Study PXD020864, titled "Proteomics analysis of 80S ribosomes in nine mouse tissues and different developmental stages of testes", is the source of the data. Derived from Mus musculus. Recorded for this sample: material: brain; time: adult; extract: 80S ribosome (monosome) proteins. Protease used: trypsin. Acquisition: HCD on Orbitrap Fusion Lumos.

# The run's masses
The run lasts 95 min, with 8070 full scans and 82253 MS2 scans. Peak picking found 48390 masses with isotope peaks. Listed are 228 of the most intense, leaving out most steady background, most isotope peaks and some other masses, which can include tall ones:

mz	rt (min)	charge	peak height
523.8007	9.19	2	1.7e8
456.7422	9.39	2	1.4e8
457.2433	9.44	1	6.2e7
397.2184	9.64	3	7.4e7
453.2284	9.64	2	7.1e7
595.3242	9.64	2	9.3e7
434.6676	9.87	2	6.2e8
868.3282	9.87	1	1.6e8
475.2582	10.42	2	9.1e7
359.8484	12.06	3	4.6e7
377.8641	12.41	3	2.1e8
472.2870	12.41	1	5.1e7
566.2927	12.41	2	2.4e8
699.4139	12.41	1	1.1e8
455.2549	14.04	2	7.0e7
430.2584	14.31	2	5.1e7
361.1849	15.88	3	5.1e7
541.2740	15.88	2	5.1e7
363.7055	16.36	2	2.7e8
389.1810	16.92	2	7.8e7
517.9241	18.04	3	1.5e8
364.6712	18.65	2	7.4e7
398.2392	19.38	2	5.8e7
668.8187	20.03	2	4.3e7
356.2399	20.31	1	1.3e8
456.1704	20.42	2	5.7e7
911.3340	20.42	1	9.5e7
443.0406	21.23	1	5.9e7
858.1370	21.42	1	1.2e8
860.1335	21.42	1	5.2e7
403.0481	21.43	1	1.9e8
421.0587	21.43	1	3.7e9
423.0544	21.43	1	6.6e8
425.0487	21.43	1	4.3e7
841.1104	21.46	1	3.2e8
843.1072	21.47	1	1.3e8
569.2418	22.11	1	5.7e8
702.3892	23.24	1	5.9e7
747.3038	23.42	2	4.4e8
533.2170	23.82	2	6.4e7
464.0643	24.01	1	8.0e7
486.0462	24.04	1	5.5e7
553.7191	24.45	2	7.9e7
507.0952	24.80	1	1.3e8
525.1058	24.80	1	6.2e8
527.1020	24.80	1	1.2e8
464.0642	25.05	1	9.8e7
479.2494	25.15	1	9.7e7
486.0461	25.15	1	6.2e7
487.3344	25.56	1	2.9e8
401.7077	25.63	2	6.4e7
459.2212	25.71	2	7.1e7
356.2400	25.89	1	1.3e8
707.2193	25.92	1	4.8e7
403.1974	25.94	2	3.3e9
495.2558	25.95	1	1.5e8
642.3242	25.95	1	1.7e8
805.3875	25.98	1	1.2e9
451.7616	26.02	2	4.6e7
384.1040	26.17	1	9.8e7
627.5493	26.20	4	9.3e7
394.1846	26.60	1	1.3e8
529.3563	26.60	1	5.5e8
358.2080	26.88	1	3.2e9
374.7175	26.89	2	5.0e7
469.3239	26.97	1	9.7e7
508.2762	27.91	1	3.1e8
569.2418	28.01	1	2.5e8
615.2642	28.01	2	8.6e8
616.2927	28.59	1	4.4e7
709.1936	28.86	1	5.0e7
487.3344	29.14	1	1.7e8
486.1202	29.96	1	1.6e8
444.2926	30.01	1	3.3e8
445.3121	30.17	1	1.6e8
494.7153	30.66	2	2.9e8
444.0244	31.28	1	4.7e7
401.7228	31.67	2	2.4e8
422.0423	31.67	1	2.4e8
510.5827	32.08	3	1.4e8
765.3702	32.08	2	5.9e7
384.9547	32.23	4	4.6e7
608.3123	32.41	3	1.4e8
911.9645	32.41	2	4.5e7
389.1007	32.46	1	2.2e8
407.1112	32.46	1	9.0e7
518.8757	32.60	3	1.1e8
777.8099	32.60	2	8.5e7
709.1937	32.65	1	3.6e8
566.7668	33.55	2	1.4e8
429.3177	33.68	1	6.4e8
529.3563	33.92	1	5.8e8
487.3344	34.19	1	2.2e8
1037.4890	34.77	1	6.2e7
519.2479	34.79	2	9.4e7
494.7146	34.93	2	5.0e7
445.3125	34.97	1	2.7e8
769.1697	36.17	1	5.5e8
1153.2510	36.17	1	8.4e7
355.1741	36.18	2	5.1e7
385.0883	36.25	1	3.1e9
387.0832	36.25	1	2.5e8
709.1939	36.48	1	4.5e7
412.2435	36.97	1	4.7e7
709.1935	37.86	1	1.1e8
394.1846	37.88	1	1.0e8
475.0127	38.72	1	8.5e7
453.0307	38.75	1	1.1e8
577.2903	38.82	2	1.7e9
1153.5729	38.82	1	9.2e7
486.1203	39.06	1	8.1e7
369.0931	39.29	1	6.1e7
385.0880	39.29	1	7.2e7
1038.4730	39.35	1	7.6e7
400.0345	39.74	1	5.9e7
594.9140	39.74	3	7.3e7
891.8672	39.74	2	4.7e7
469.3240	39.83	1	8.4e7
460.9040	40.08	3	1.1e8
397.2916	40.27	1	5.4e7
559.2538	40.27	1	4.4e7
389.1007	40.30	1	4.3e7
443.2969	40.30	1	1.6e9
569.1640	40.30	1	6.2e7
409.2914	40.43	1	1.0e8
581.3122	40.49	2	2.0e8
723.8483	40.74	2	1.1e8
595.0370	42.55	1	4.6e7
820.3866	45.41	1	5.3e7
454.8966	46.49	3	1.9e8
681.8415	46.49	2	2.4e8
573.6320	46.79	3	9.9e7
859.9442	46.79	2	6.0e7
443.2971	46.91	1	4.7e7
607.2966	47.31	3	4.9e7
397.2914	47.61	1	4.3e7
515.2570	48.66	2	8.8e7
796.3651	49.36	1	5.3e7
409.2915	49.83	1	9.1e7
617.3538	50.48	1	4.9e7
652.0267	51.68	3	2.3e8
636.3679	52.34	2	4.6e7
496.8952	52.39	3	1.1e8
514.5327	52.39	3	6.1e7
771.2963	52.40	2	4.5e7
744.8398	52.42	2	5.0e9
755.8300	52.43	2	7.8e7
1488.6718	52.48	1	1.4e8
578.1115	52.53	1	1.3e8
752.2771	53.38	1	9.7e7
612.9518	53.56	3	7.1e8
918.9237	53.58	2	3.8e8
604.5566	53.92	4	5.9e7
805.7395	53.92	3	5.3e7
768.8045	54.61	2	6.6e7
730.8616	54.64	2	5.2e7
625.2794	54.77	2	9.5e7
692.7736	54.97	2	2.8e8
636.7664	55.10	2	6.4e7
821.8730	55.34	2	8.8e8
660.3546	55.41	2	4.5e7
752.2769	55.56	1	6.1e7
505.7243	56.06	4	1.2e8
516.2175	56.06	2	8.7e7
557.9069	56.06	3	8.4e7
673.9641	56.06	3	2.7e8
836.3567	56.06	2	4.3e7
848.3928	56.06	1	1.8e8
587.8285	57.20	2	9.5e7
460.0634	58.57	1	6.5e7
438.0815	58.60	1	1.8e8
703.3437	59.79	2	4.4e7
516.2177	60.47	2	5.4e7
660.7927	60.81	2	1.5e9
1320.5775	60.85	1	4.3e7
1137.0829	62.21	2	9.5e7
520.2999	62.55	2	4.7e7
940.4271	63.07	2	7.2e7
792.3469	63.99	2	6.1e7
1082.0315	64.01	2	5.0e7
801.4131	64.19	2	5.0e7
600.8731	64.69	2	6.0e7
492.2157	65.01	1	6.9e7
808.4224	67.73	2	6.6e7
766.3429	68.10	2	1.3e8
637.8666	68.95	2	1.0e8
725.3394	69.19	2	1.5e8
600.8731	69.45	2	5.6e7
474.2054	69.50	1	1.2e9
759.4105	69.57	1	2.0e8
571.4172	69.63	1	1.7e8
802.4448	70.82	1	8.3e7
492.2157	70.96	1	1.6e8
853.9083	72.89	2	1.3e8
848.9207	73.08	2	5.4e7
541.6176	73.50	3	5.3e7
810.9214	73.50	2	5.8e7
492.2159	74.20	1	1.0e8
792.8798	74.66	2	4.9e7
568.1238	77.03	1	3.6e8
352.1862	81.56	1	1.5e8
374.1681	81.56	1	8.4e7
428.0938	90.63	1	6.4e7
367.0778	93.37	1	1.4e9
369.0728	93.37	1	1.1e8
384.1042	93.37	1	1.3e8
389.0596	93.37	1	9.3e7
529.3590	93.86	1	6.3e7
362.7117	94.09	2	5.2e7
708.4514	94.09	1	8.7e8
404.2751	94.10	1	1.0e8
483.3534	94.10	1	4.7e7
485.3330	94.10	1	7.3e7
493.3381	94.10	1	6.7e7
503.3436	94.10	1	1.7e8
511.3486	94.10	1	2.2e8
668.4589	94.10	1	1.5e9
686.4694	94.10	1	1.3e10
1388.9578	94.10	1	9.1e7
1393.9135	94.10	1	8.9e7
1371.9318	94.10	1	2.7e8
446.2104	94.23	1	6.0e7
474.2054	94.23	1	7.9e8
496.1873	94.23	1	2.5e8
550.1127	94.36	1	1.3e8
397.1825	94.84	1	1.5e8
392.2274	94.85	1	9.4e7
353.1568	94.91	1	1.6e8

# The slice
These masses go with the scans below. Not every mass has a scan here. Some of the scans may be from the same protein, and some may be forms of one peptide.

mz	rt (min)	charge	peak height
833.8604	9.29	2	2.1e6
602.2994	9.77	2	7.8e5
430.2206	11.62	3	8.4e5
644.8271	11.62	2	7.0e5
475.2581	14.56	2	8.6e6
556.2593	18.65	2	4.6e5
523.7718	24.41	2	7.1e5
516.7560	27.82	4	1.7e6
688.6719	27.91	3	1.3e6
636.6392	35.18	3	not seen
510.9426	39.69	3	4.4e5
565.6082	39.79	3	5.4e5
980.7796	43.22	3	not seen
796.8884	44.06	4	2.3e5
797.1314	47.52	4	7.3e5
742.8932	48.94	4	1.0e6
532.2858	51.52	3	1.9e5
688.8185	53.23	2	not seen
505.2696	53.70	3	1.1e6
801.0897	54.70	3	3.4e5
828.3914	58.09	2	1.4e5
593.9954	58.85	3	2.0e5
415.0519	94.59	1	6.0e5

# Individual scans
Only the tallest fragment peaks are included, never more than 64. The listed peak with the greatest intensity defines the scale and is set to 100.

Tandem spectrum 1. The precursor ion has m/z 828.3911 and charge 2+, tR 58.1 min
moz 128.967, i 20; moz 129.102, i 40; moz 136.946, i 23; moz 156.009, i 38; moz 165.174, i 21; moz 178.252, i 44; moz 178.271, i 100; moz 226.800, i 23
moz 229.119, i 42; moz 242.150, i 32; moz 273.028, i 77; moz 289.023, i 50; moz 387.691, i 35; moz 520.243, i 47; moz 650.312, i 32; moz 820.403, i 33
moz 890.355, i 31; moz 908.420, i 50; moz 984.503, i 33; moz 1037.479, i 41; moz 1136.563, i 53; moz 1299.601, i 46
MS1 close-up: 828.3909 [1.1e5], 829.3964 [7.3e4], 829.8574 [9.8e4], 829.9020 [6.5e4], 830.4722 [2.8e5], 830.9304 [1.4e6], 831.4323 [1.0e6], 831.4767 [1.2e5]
Proposed sequence: DLQYVEKMENQMK
Confidence in the match: 90%
Could also be: nothing close
From: Noelin (Olfm1, O88998)
Fragment matches:
  129.102 y1-H2O
  229.119 b2
  520.243 b4
  650.312 y10 2+
  908.420 y7
  1037.479 y8
  1136.563 y9
  1299.601 y10

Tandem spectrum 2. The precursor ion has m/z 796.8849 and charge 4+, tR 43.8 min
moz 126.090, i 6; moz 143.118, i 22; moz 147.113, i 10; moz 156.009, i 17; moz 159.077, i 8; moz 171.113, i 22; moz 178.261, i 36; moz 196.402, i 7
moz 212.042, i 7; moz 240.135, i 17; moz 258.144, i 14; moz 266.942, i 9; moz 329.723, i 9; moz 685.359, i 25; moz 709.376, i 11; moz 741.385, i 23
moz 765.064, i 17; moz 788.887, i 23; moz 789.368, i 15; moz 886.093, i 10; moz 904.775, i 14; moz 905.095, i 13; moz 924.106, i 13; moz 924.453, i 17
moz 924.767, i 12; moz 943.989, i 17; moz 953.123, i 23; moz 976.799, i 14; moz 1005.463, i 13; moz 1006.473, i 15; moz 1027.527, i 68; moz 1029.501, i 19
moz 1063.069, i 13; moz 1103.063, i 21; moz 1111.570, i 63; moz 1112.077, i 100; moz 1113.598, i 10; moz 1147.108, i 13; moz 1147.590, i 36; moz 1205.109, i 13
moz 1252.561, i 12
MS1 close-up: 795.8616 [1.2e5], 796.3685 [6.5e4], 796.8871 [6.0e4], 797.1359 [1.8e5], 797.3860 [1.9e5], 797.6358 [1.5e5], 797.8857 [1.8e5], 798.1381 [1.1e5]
Proposed sequence: VASASGGSC[Carbamidomethyl]DAPAPAPFNHRPGRPYC[Carbamidomethyl]PFIK
Confidence in the match: 90%
Could also be: nothing close
From: Drebrin (Dbn1, Q9QXS6)
Fragment matches:
  143.118 a2
  147.113 y1
  159.077 int(AS)
  171.113 b2
  240.135 b3-H2O
  258.144 b3
  685.359 y17 3+
  741.385 y19 3+
  765.064 y20 3+
  904.775 y24 3+
  924.453 y7
  1005.463 y28 3+
  1027.527 y17 2+
  1063.069 y18 2+
  1103.063 y19-NH3 2+
  1111.570 y19 2+
  1112.077 y19 2+ isotope
  1147.108 y20 2+
  1252.561 b25-NH3 2+

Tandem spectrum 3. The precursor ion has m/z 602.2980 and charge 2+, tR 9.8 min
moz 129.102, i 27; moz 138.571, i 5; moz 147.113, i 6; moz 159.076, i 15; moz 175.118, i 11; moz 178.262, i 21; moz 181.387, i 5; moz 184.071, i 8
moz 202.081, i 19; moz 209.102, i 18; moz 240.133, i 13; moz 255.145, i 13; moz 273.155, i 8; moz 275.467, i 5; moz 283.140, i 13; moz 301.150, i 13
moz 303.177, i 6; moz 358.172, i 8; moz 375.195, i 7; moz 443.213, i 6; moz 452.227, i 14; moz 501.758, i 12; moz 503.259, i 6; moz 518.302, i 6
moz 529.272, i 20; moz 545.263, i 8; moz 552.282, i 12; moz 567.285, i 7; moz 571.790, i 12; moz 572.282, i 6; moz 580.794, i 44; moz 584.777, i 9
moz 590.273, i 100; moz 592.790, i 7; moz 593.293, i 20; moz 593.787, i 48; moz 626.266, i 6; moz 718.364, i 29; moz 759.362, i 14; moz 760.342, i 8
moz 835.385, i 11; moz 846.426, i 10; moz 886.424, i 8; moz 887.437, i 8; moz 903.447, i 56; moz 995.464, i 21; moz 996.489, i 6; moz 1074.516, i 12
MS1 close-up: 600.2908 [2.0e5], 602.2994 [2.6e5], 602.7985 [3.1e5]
Proposed sequence: [Carbamyl]-GTVGQKPTC[Carbamidomethyl]GR
Confidence in the match: 85%
Could also be: something unlisted (prob. 15%)
From: Protein phosphatase 1 regulatory subunit 1B (Ppp1r1b, Q60829)
Fragment matches:
  175.118 y1
  184.071 b2-H2O
  202.081 b2
  273.155 a3
  283.140 b3-H2O
  301.150 b3
  358.172 b4
  452.227 y8 2+
  501.758 y9 2+
  552.282 y10 2+
  590.273 y5
  593.293 precursor-H2O 2+
  593.787 precursor-NH3 2+
  718.364 y6
  846.426 y7
  886.424 y8-NH3
  903.447 y8

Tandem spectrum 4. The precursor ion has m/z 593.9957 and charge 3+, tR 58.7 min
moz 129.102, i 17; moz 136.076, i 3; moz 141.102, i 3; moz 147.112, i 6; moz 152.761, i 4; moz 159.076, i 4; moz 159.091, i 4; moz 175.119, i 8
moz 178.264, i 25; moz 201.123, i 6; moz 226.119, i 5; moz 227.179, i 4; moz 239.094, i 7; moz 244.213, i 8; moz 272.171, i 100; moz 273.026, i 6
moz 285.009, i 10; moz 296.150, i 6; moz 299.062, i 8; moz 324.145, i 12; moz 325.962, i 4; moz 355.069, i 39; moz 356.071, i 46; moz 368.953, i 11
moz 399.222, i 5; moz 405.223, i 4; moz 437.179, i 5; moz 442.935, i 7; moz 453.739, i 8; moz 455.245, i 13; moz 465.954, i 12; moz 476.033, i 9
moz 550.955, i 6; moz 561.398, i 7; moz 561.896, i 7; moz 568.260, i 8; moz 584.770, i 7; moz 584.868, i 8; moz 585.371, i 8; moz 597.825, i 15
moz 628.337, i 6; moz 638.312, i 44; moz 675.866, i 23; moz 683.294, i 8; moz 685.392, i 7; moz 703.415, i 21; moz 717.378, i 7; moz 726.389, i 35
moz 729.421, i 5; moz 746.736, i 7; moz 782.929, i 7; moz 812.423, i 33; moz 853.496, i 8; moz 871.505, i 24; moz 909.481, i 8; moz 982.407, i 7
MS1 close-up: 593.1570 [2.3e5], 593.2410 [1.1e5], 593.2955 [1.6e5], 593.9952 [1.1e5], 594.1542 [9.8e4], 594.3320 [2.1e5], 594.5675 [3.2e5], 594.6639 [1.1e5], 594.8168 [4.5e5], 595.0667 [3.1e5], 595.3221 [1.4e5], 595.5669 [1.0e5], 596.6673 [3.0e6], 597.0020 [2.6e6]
Proposed sequence: KIQFSVPAPPSQLDPR
Confidence in the match: 90%
Could also be: nothing close
From: Protein phosphatase 1 regulatory subunit 1B (Ppp1r1b, Q60829)
Fragment matches:
  175.119 y1
  272.171 y2
  455.245 y8 2+
  628.337 y5
  638.312 int(PPSQLD)
  703.415 b6
  812.423 y7
  853.496 b8-H2O
  871.505 b8
  909.481 y8

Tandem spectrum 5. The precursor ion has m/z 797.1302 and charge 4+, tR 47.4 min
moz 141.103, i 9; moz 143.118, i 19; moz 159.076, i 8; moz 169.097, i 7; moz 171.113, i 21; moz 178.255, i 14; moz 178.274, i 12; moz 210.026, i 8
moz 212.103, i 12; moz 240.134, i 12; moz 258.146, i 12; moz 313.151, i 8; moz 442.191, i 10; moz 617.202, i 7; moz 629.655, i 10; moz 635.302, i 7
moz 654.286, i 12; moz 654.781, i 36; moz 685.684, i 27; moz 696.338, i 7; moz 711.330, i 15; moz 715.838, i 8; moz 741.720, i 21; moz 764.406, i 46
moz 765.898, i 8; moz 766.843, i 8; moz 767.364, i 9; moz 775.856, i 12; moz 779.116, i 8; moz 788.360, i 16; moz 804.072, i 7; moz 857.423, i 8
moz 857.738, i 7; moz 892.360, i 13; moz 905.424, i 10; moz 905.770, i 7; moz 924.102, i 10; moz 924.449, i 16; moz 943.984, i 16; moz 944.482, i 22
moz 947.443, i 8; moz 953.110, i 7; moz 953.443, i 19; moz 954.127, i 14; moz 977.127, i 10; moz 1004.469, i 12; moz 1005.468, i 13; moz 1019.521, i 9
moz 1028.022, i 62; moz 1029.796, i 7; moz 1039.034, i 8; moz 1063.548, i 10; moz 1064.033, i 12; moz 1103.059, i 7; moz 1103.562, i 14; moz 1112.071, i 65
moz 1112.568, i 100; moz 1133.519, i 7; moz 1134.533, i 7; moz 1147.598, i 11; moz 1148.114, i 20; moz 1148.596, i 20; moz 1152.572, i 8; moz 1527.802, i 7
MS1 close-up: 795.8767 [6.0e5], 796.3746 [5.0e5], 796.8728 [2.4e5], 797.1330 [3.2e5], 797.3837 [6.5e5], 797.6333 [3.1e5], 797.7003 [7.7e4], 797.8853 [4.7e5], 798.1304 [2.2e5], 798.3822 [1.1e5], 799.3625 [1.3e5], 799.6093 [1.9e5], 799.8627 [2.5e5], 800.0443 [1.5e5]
Compared with scan 2, this peptide measures about 0.98 Da heavier. Recurring here: that scan's b2, b3 and y7. Moved by the same mass, divided by the ion's charge: scan 2's y17 2+ to 1028.022, y17 3+ to 685.684, y18 2+ to 1063.548, y19 2+ to 1112.071, y19 3+ to 741.720.
Proposed sequence: VASASGGSC[Carbamidomethyl]DAPAPAPFN[Deamidated]HRPGRPYC[Carbamidomethyl]PFIK
Confidence in the match: 90%
Could also be: nothing close
From: Drebrin (Dbn1, Q9QXS6)
Fragment matches:
  141.103 int(AP-CO)
  143.118 a2
  159.076 int(AS)
  169.097 int(AP)
  171.113 b2
  240.134 b3-H2O
  258.146 b3
  629.655 y15 3+
  685.684 y17 3+
  741.720 y19 3+
  764.406 y12 2+
  892.360 b10
  924.102 y25 3+
  924.449 y7
  943.984 y15 2+
  944.482 y15 2+ isotope
  953.110 y26 3+
  953.443 y26 3+ isotope
  1019.521 y17-NH3 2+
  1028.022 y17 2+
  1063.548 y18 2+
  1103.562 y19-NH3 2+
  1112.071 y19 2+
  1112.568 y19 2+ isotope
  1147.598 y20 2+
  1527.802 y12

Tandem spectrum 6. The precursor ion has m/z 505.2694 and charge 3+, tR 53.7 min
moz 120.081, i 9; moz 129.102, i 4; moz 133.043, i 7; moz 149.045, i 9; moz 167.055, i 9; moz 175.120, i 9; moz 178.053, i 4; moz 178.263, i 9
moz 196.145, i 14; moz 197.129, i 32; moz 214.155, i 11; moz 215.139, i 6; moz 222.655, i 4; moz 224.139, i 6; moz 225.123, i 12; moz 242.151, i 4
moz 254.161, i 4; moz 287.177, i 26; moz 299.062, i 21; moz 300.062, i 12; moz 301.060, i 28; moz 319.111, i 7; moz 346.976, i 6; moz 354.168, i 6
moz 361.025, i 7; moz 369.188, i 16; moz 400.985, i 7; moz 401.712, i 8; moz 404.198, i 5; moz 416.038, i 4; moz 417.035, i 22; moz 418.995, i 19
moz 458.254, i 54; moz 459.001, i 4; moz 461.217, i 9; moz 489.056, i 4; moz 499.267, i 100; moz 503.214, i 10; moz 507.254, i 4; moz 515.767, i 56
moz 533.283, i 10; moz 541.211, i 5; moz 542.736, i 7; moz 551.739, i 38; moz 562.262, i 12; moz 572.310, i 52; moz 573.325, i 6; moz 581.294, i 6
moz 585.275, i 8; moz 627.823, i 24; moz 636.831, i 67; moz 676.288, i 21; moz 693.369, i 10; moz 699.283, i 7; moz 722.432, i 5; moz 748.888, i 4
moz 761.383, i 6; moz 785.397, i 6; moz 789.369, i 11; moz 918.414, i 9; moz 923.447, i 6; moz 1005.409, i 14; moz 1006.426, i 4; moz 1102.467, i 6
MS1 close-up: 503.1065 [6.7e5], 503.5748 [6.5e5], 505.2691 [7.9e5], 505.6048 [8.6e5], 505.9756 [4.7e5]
Proposed sequence: QLELDLNDERLR
Confidence in the match: 99%
Could also be: nothing close
From: Unconventional myosin-Va (Myo5a, Q99104)
Fragment matches:
  175.120 y1
  214.155 a2
  222.655 y3 2+
  224.139 b2-H2O
  225.123 b2-NH3
  242.151 b2
  287.177 y4 2+
  354.168 b3-NH3
  401.712 y6 2+
  458.254 y7 2+
  499.267 precursor-H2O 3+
  507.254 y8-NH3 2+
  515.767 y8 2+
  572.310 y9 2+
  581.294 b5-H2O
  627.823 y10-H2O 2+
  636.831 y10 2+
  693.369 y11 2+
  785.397 y6-NH3
  923.447 b8-H2O

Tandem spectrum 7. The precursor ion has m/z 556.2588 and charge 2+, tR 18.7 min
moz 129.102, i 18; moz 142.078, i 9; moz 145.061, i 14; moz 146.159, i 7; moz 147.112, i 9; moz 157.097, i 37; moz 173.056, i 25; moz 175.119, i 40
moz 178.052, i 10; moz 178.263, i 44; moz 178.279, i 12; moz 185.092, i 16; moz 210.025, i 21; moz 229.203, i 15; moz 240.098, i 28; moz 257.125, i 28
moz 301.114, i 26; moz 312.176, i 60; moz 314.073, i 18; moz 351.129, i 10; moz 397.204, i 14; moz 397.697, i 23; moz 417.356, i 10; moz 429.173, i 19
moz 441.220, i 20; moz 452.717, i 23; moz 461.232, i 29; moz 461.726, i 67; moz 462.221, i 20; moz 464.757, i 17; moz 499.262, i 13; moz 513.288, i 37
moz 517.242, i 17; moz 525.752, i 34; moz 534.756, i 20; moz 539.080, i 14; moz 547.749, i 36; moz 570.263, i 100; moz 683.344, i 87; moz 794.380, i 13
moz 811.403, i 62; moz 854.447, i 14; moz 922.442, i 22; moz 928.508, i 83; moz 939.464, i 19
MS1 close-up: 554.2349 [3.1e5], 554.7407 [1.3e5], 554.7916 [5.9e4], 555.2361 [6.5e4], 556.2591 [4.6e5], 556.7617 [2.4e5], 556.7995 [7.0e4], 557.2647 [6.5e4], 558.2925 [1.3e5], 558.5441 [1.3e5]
Proposed sequence: [Carbamyl]-EQQIEEHR
Confidence in the match: 90%
Could also be: nothing close
From: Drebrin (Dbn1, Q9QXS6)
Fragment matches:
  145.061 a1
  173.056 b1
  175.119 y1
  257.125 int(QQ)
  301.114 b2
  312.176 y2
  397.204 y6-H2O 2+
  397.697 y6-NH3 2+
  429.173 b3
  441.220 y3
  461.232 y7-H2O 2+
  461.726 y7-NH3 2+
  547.749 precursor-NH3 2+
  570.263 y4
  683.344 y5
  794.380 y6-NH3
  811.403 y6
  922.442 y7-NH3
  939.464 y7

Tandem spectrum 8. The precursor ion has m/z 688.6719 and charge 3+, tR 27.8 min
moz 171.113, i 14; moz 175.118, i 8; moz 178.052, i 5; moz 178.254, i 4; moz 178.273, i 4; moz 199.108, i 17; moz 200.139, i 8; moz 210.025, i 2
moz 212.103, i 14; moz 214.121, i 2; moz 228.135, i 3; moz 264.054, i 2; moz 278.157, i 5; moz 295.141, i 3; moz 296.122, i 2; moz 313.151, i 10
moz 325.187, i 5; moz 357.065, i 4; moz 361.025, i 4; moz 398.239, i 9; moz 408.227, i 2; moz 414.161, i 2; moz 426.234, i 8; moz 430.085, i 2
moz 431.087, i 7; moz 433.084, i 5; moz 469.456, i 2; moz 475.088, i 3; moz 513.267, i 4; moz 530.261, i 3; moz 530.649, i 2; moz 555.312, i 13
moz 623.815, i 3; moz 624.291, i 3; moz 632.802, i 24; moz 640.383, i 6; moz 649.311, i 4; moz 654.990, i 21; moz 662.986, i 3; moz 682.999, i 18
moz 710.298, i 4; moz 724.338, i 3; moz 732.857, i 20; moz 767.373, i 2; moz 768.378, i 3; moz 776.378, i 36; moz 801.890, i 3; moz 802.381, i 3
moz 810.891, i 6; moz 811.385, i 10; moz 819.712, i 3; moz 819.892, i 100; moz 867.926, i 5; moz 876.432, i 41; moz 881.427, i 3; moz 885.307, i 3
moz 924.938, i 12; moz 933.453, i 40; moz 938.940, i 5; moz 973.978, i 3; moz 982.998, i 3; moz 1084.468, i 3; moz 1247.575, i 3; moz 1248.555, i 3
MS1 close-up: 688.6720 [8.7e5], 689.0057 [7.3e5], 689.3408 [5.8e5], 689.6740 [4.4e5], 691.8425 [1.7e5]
Proposed sequence: TPNLSSSLPC[Carbamidomethyl]SHLDSHRR
Confidence in the match: 90%
Could also be: nothing close
From: Drebrin (Dbn1, Q9QXS6)
Fragment matches:
  171.113 a2
  175.118 y1
  199.108 b2
  200.139 int(NL-CO)
  212.103 int(PN)
  228.135 int(NL)
  278.157 y4 2+
  295.141 b3-H2O
  296.122 b3-NH3
  313.151 b3
  325.187 int(PNL)
  398.239 a4
  408.227 b4-H2O
  426.234 b4
  513.267 b5
  555.312 y4
  624.291 y10-NH3 2+
  632.802 y10 2+
  654.990 y17 3+
  682.999 precursor-NH3 3+
  724.338 y12-NH3 2+
  732.857 y12 2+
  767.373 y13-H2O 2+
  776.378 y13 2+
  810.891 y14-H2O 2+
  811.385 y14-NH3 2+
  819.892 y14 2+
  867.926 y15-NH3 2+
  876.432 y15 2+
  924.938 y16-NH3 2+
  933.453 y16 2+
  1247.575 y10-NH3

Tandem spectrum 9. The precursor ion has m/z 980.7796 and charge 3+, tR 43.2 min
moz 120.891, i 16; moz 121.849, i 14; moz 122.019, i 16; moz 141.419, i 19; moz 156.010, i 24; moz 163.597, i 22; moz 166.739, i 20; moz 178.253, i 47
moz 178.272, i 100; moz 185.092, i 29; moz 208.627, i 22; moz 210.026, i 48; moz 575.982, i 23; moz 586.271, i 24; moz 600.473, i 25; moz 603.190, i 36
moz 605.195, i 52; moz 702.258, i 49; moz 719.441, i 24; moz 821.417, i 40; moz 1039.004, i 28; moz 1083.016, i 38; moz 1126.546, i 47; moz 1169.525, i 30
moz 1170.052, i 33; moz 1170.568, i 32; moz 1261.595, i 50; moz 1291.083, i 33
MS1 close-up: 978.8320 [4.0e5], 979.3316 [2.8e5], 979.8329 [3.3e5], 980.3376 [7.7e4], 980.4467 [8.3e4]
Proposed sequence: ASDSGPSSSSSSSSSPPRTPFPYITC[Carbamidomethyl]HR with an M+1 precursor
Confidence in the match: 60%
Could also be: something unlisted (prob. 40%)
From: Drebrin (Dbn1, Q9QXS6), if the peptide is right
Fragment matches:
  821.417 y13 2+
  1039.004 y18 2+
  1169.525 y21 2+
  1261.595 y23 2+

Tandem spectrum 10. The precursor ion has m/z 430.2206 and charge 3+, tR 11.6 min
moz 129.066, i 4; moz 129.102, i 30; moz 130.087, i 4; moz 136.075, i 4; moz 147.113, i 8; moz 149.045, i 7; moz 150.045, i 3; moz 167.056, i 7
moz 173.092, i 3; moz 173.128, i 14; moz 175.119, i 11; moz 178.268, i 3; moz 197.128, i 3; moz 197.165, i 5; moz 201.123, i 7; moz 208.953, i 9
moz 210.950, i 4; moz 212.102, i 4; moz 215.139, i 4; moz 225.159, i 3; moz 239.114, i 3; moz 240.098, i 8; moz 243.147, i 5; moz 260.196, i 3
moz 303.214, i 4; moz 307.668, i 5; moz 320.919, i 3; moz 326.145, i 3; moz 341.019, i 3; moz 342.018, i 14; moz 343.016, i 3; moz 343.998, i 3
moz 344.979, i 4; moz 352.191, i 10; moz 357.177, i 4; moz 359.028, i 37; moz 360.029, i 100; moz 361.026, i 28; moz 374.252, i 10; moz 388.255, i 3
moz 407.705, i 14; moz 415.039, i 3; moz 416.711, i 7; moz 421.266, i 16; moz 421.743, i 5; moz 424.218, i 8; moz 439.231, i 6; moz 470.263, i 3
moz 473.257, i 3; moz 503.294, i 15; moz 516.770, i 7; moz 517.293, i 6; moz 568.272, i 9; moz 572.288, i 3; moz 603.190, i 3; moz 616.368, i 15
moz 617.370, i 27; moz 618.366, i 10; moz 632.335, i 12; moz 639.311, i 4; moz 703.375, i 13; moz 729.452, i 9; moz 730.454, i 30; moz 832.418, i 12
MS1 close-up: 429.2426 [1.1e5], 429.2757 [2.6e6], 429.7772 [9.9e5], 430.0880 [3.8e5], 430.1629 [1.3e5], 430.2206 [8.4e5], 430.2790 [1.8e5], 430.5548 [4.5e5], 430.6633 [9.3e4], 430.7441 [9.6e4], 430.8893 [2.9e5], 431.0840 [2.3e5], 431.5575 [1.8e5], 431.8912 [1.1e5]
Proposed sequence: QQSLEAEEAKR
Confidence in the match: 99%
Could also be: nothing close
From: Drebrin (Dbn1, Q9QXS6)
Fragment matches:
  175.119 y1
  239.114 b2-H2O
  240.098 b2-NH3
  243.147 y4-H2O 2+
  303.214 y2
  307.668 y5-H2O 2+
  326.145 b3-H2O
  352.191 y6 2+
  374.252 y3
  407.705 y7-H2O 2+
  416.711 y7 2+
  424.218 precursor-H2O 3+
  439.231 b4-H2O
  473.257 y8 2+
  503.294 y4
  516.770 y9 2+
  568.272 b5-H2O
  572.288 y10-NH3 2+
  632.335 y5
  639.311 b6-H2O
  703.375 y6
  832.418 y7

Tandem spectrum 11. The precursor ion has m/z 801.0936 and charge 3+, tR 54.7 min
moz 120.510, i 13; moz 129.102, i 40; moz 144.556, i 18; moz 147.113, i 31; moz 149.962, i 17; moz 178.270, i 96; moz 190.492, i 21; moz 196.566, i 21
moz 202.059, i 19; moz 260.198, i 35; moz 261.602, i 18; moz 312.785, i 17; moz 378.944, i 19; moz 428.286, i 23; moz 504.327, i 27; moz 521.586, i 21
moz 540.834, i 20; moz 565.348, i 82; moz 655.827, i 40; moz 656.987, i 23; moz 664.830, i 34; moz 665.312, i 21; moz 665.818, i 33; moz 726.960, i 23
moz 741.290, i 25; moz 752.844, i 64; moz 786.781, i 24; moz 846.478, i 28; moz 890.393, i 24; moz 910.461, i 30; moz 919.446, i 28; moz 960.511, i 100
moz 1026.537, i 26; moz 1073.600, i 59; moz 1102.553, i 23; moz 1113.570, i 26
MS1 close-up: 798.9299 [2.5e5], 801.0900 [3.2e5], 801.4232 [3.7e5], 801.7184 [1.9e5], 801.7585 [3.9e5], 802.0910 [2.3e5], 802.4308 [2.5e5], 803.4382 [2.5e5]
Proposed sequence: KSIVHPSYNSNTLNNDIMLIK
Confidence in the match: 90%
Could also be: nothing close
From: Serine protease 1 (PRSS1, P00760, Bos taurus), a common contaminant
Fragment matches:
  129.102 y1-H2O
  147.113 y1
  260.198 y2
  428.286 b4
  504.327 y4
  565.348 b5
  655.827 b12-H2O 2+
  664.830 b12 2+
  846.478 y7
  910.461 y16-NH3 2+
  960.511 y8
  1026.537 b9
  1073.600 y9
  1113.570 b10

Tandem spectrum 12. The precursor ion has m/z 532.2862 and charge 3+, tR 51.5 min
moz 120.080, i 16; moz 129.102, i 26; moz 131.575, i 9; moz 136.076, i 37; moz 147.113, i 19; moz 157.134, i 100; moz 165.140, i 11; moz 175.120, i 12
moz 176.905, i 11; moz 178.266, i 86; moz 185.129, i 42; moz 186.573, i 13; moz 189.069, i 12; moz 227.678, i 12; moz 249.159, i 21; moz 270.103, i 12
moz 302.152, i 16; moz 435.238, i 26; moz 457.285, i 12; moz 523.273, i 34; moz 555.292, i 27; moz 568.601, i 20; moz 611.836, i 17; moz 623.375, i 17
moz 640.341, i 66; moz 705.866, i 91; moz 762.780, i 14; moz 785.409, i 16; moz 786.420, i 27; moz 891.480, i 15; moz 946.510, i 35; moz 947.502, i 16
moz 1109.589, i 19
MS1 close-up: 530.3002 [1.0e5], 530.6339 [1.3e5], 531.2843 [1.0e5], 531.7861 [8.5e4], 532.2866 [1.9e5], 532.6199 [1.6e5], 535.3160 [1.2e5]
Proposed sequence: ALMGLYNGQVLC[Carbamidomethyl]KK
Confidence in the match: 99%
Could also be: nothing close
From: Trifunctional enzyme subunit alpha, mitochondrial (Hadha, Q8BMS1)
Fragment matches:
  129.102 y1-H2O
  136.076 imm(Y)
  147.113 y1
  157.134 a2
  185.129 b2
  189.069 int(MG)
  302.152 int(LMG)
  435.238 y3
  555.292 y9 2+
  611.836 y10 2+
  640.341 y11 2+
  705.866 y12 2+
  946.510 y8
  1109.589 y9

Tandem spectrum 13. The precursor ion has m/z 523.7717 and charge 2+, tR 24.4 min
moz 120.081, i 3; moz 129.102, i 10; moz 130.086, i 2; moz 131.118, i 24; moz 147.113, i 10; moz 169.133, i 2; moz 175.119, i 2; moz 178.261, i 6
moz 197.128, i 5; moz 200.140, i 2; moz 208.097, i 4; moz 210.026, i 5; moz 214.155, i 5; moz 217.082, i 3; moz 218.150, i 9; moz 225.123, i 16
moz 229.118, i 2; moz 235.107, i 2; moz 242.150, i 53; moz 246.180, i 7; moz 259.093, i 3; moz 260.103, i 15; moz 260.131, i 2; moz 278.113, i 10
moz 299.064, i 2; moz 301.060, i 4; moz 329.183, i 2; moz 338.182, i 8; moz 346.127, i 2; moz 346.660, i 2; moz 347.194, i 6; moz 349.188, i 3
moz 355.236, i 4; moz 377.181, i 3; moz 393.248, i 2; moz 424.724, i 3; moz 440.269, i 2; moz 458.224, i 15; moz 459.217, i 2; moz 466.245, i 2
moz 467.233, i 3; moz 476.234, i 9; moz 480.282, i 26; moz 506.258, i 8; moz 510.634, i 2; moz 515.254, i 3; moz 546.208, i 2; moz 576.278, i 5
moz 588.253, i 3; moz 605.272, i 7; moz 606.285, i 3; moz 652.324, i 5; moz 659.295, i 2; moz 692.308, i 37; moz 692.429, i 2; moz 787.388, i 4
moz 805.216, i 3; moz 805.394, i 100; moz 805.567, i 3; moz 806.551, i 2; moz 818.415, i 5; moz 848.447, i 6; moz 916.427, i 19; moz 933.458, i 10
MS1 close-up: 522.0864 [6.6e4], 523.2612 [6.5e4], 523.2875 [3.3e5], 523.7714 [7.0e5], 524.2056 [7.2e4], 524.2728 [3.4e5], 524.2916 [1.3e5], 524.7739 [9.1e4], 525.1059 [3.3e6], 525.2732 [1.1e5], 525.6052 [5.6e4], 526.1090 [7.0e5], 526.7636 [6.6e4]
Proposed sequence: LQLSEEEAK
Confidence in the match: 99%
Could also be: nothing close
From: Unconventional myosin-Va (Myo5a, Q99104)
Fragment matches:
  129.102 y1-H2O
  130.086 y1-NH3
  147.113 y1
  200.140 y2-H2O
  214.155 a2
  217.082 int(SE)
  218.150 y2
  225.123 b2-NH3
  242.150 b2
  259.093 int(EE)
  329.183 y3-H2O
  346.127 int(SEE)
  346.660 y6 2+
  347.194 y3
  355.236 b3
  458.224 y4-H2O
  459.217 y4-NH3
  467.233 y8 2+
  476.234 y4
  515.254 precursor-NH3 2+
  588.253 y5-NH3
  605.272 y5
  692.308 y6
  787.388 y7-H2O
  805.394 y7
  916.427 y8-NH3
  933.458 y8

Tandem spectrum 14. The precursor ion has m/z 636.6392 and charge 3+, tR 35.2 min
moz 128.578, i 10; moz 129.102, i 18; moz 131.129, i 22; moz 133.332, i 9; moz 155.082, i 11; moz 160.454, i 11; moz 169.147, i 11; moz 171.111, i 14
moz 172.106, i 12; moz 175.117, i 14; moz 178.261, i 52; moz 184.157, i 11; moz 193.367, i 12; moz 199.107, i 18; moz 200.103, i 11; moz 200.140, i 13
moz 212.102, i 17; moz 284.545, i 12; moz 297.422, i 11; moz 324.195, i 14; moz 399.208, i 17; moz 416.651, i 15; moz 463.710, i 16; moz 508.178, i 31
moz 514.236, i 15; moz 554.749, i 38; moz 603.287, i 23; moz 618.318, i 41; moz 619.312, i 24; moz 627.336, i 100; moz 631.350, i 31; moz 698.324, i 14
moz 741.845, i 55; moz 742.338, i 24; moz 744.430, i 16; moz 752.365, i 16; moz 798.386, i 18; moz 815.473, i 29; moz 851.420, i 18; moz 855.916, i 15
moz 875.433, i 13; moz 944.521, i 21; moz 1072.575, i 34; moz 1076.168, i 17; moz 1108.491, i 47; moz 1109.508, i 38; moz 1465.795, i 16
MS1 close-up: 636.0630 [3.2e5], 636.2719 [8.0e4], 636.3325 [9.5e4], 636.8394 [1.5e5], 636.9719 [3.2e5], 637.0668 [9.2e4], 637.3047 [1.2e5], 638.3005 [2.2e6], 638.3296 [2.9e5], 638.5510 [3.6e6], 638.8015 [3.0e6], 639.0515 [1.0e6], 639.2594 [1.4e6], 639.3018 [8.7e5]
Against scan 8, the neutral mass is about 156.10 Da lighter. The peaks in common include scan 8's b2 and y1. Moved by the same mass, divided by the ion's charge: scan 8's y4 to 399.208 (y3 here), y10 2+ to 554.749 (y9 2+ here), y13 2+ to 698.324 (y12 2+ here), y14 2+ to 741.845 (y13 2+ here), y15 2+ to 798.386 (y14 2+ here).
Proposed sequence: TPNLSSSLPC[Carbamidomethyl]SHLDSHR
Confidence in the match: 99%
Could also be: nothing close
From: Drebrin (Dbn1, Q9QXS6)
Fragment matches:
  171.111 a2
  175.117 y1
  199.107 b2
  399.208 y3
  514.236 y4
  554.749 y9 2+
  698.324 y12 2+
  741.845 y13 2+
  798.386 y14 2+
  851.420 y7
  1108.491 y9

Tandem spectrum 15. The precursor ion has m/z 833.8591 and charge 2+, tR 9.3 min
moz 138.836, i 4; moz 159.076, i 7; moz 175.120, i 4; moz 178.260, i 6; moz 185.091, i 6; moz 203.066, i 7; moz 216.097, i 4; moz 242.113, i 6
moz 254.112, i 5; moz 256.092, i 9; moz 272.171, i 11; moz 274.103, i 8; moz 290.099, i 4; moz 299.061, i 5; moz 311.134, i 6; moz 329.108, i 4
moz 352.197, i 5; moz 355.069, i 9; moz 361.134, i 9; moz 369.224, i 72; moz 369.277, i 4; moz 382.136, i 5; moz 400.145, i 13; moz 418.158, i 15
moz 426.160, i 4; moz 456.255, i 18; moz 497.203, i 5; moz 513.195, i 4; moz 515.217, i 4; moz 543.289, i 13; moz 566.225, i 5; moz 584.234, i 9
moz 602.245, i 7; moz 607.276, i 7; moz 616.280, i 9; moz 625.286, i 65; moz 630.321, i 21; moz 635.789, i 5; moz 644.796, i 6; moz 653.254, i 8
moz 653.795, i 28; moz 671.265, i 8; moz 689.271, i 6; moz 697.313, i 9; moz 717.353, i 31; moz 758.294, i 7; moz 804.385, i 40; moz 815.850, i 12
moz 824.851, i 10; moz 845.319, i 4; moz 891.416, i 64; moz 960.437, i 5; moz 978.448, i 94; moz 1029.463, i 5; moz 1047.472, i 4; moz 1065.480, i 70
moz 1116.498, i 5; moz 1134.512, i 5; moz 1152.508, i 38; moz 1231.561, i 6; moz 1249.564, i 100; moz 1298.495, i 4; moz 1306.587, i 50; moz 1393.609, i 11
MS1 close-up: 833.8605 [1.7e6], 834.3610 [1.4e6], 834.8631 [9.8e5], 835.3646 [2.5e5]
Proposed sequence: ASDSGPSSSSSSSSSPPR
Confidence in the match: 99%
Could also be: nothing close
From: Drebrin (Dbn1, Q9QXS6)
Fragment matches:
  159.076 b2
  175.120 y1
  185.091 int(PS)
  203.066 int(SD)
  242.113 int(SGP)
  256.092 b3-H2O
  272.171 y2
  274.103 b3
  290.099 int(SDS)
  352.197 y3-NH3
  361.134 b4
  369.224 y3
  400.145 b5-H2O
  418.158 b5
  456.255 y4
  497.203 b6-H2O
  543.289 y5
  584.234 b7-H2O
  602.245 b7
  616.280 y13-H2O 2+
  625.286 y13 2+
  630.321 y6
  644.796 y14-H2O 2+
  653.795 y14 2+
  671.265 b8-H2O
  689.271 b8
  697.313 y15 2+
  717.353 y7
  758.294 b9-H2O
  804.385 y8
  824.851 precursor-H2O 2+
  845.319 b10-H2O
  891.416 y9
  960.437 y10-H2O
  978.448 y10
  1047.472 y11-H2O
  1065.480 y11
  1134.512 y12-H2O
  1152.508 y12
  1231.561 y13-H2O
  1249.564 y13
  1298.495 b15
  1306.587 y14
  1393.609 y15

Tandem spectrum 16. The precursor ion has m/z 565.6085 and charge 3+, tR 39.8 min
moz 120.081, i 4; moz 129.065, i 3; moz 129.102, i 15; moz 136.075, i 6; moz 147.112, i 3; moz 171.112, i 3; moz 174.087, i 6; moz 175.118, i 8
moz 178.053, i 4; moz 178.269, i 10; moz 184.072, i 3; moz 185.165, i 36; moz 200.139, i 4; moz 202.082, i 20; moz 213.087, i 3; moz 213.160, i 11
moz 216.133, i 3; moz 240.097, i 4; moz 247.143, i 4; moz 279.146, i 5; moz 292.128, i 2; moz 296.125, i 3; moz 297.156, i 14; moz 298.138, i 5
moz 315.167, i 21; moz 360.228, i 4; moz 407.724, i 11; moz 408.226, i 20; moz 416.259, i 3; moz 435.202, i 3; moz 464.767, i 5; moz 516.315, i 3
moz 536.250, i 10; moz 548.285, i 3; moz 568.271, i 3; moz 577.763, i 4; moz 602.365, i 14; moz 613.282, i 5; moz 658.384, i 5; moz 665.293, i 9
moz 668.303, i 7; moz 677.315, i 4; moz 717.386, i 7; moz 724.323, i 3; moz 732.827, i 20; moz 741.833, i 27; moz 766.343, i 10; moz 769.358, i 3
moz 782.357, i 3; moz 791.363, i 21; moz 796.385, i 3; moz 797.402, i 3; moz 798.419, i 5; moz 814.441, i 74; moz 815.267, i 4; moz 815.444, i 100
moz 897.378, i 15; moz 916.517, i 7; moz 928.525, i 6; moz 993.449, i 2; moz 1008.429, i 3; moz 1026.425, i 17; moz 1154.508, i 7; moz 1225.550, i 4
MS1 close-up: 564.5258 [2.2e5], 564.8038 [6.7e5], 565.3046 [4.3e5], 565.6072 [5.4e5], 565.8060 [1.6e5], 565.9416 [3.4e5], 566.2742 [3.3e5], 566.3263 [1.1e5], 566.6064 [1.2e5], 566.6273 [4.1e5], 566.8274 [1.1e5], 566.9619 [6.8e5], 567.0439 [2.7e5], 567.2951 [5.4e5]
Proposed sequence: IVEQAKEMTETMER
Confidence in the match: 99%
Could also be: nothing close
From: Unconventional myosin-Va (Myo5a, Q99104)
Fragment matches:
  175.118 y1
  185.165 a2
  213.160 b2
  435.202 y3
  536.250 y4
  577.763 y9 2+
  613.282 y10 2+
  665.293 y5
  668.303 y11-H2O 2+
  677.315 y11 2+
  732.827 y12-H2O 2+
  741.833 y12 2+
  766.343 y6
  782.357 y13-H2O 2+
  791.363 y13 2+
  897.378 y7
  1026.425 y8
  1154.508 y9
  1225.550 y10
Apparently also in the isolation window: NSLPDSVQIR [z=2] - b2 202.082, b3 315.167, y3 416.259, y5 602.365, y6 717.386, y7 814.441

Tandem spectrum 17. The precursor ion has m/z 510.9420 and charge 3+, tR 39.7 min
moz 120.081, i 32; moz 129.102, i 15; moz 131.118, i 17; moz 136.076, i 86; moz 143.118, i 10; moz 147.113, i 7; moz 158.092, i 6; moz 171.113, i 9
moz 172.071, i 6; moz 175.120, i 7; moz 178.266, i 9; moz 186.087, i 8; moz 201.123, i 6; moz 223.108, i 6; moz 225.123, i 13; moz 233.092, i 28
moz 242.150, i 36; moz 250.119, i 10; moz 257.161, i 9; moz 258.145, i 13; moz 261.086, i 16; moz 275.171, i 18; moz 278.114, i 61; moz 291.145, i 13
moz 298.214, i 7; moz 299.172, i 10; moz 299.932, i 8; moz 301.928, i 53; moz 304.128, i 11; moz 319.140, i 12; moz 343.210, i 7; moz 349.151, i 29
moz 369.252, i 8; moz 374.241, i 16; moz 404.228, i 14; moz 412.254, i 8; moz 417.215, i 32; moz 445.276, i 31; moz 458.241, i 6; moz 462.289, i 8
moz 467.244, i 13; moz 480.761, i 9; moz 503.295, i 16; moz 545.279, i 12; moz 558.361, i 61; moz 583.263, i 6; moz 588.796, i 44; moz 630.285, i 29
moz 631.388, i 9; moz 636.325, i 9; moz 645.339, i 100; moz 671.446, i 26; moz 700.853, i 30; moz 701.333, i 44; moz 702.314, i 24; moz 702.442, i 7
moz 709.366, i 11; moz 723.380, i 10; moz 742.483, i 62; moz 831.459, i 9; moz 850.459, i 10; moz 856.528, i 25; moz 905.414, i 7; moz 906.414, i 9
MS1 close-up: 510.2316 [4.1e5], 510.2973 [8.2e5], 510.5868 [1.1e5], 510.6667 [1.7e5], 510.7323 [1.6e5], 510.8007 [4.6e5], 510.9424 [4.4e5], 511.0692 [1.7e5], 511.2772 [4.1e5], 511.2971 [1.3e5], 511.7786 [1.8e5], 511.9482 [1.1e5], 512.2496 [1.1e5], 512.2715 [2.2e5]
Compared with scan 13, this peptide measures about 484.28 Da heavier. Recurring here: scan 13's b2. Moved by the same mass, divided by the ion's charge: scan 13's y1 to 631.388 (y6 here), y3 to 831.459 (y8 here), y6 2+ to 588.796 (y11 2+ here), y8 2+ to 709.366 (y13 2+ here).
Proposed sequence: LQLSEEEAKVATGR
Confidence in the match: 99%
Could also be: nothing close
From: Unconventional myosin-Va (Myo5a, Q99104)
Fragment matches:
  158.092 y1-NH3
  175.120 y1
  225.123 b2-NH3
  242.150 b2
  343.210 y7-NH3 2+
  404.228 y4
  480.761 y9 2+
  503.295 y5
  545.279 y10 2+
  588.796 y11 2+
  631.388 y6
  636.325 y12-H2O 2+
  645.339 y12 2+
  700.853 y13-NH3 2+
  709.366 y13 2+
  831.459 y8
Apparently also in the isolation window: YNALLAVQK [z=2] - y1 147.113, y2 275.171, b2 278.114, b3 349.151, y3 374.241, y4 445.276, y5 558.361, y6 671.446, y7 742.483, y8 856.528

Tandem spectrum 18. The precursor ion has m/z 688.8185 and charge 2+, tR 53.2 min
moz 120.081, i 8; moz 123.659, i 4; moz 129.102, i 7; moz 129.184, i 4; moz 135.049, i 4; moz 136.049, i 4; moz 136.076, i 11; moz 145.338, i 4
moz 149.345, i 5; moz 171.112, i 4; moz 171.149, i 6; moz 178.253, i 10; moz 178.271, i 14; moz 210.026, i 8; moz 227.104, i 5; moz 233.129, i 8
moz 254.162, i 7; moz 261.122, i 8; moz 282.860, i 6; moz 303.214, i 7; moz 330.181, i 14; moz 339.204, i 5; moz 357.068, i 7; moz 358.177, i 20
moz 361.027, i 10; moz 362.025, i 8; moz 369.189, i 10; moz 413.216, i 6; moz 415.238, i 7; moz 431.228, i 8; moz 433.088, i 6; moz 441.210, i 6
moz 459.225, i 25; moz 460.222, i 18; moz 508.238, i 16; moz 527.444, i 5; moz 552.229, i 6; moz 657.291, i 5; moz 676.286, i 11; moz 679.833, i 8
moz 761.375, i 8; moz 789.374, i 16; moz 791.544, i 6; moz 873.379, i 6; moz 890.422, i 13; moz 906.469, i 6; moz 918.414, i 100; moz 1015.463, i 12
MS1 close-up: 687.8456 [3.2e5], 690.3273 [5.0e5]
Proposed sequence: AC[Carbamidomethyl]ARELDGQ[Deamidated]EAR
Confidence in the match: 30%
Could also be: something unlisted (prob. 70%)
From: E3 ubiquitin-protein ligase MYCBP2 (Mycbp2, Q7TPH6), if the peptide is right
Fragment matches:
  358.177 y3-NH3
  441.210 b4-H2O
  676.286 y6
  789.374 y7
  873.379 b8
  918.414 y8

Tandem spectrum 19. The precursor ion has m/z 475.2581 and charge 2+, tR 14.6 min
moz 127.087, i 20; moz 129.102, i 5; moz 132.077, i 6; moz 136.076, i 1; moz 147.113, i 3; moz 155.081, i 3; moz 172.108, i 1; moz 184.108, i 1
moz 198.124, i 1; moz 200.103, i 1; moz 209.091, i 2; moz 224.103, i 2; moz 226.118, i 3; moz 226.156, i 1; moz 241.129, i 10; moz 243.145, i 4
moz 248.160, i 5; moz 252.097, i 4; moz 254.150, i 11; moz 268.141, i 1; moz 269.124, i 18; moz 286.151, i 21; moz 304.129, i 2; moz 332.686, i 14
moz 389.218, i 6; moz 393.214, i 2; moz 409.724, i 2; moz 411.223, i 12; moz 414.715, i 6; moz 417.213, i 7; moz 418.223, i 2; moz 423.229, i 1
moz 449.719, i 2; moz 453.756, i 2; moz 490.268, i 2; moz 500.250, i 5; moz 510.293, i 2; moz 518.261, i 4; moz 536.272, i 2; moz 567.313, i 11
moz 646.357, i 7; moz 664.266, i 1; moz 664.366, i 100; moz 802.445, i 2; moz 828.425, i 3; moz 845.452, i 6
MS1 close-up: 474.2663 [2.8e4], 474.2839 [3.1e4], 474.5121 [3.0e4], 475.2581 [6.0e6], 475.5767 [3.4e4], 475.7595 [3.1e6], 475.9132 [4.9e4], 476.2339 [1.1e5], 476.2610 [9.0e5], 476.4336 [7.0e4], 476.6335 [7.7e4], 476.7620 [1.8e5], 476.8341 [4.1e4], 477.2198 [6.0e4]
Proposed sequence: NK[Carbamyl]PGVYTK
Confidence in the match: 80%
Could also be: [Carbamyl]-NKPGVYTK (prob. 10%)
From: Serine protease 1 (PRSS1, P00760, Bos taurus), a common contaminant
Fragment matches for the leading candidate:
  127.087 int(PG-CO)
  129.102 y1-H2O
  136.076 imm(Y)
  147.113 y1
  155.081 int(PG)
  248.160 y2
  254.150 int(PGV)
  268.141 b2-H2O
  269.124 b2-NH3
  286.151 b2
  332.686 y6 2+
  393.214 y3-H2O
  409.724 y7-NH3 2+
  411.223 y3
  417.213 int(PGVY)
  510.293 y4
  518.261 int(PGVYT)
  567.313 y5
  646.357 y6-H2O
  664.366 y6

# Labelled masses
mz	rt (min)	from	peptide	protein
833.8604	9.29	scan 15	ASDSGPSSSSSSSSSPPR	Dbn1
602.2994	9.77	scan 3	[Carbamyl]-GTVGQKPTC[Carbamidomethyl]GR	Ppp1r1b
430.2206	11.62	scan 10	QQSLEAEEAKR	Dbn1
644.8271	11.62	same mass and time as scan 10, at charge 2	QQSLEAEEAKR	Dbn1
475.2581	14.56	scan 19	NK[Carbamyl]PGVYTK (site uncertain)	PRSS1 of Bos taurus, a contaminant
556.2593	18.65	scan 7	[Carbamyl]-EQQIEEHR	Dbn1
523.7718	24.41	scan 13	LQLSEEEAK	Myo5a
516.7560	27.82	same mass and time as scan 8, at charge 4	TPNLSSSLPC[Carbamidomethyl]SHLDSHRR	Dbn1
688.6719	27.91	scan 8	TPNLSSSLPC[Carbamidomethyl]SHLDSHRR	Dbn1
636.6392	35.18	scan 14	TPNLSSSLPC[Carbamidomethyl]SHLDSHR	Dbn1
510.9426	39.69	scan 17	LQLSEEEAKVATGR	Myo5a
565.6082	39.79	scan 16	IVEQAKEMTETMER	Myo5a
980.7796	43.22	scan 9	ASDSGPSSSSSSSSSPPRTPFPYITC[Carbamidomethyl]HR with an M+1 precursor (uncertain)	Dbn1, if the peptide is right
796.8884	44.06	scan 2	VASASGGSC[Carbamidomethyl]DAPAPAPFNHRPGRPYC[Carbamidomethyl]PFIK	Dbn1
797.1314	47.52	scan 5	VASASGGSC[Carbamidomethyl]DAPAPAPFN[Deamidated]HRPGRPYC[Carbamidomethyl]PFIK	Dbn1
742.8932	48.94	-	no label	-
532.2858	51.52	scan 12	ALMGLYNGQVLC[Carbamidomethyl]KK	Hadha
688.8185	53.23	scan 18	AC[Carbamidomethyl]ARELDGQ[Deamidated]EAR (only a guess)	Mycbp2, if the peptide is right
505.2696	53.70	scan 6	QLELDLNDERLR	Myo5a
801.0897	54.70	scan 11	KSIVHPSYNSNTLNNDIMLIK	PRSS1 of Bos taurus, a contaminant
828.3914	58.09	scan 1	DLQYVEKMENQMK	Olfm1
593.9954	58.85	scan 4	KIQFSVPAPPSQLDPR	Ppp1r1b
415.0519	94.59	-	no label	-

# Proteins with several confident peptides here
- Scans 2, 5, 7, 8, 10, 14 and 15: 6 peptides of Drebrin (Dbn1, Q9QXS6). These scans cover residues 229-236, 239-249, 300-347 and 358-375 of its 706 residues. Scan 9 may belong here too.
- Scans 3 and 4: 2 peptides of Protein phosphatase 1 regulatory subunit 1B (Ppp1r1b, Q60829). These scans cover residues 8-23 and 140-150 of its 194 residues.
- Scans 6, 13, 16 and 17: 4 peptides of Unconventional myosin-Va (Myo5a, Q99104). These scans cover residues 971-984, 1045-1058 and 1066-1077 of its 1853 residues.
- Scans 11 and 19: 2 peptides of Serine protease 1 (PRSS1, P00760, Bos taurus), a common contaminant. These scans cover residues 92-112 and 224-231 of its 246 residues.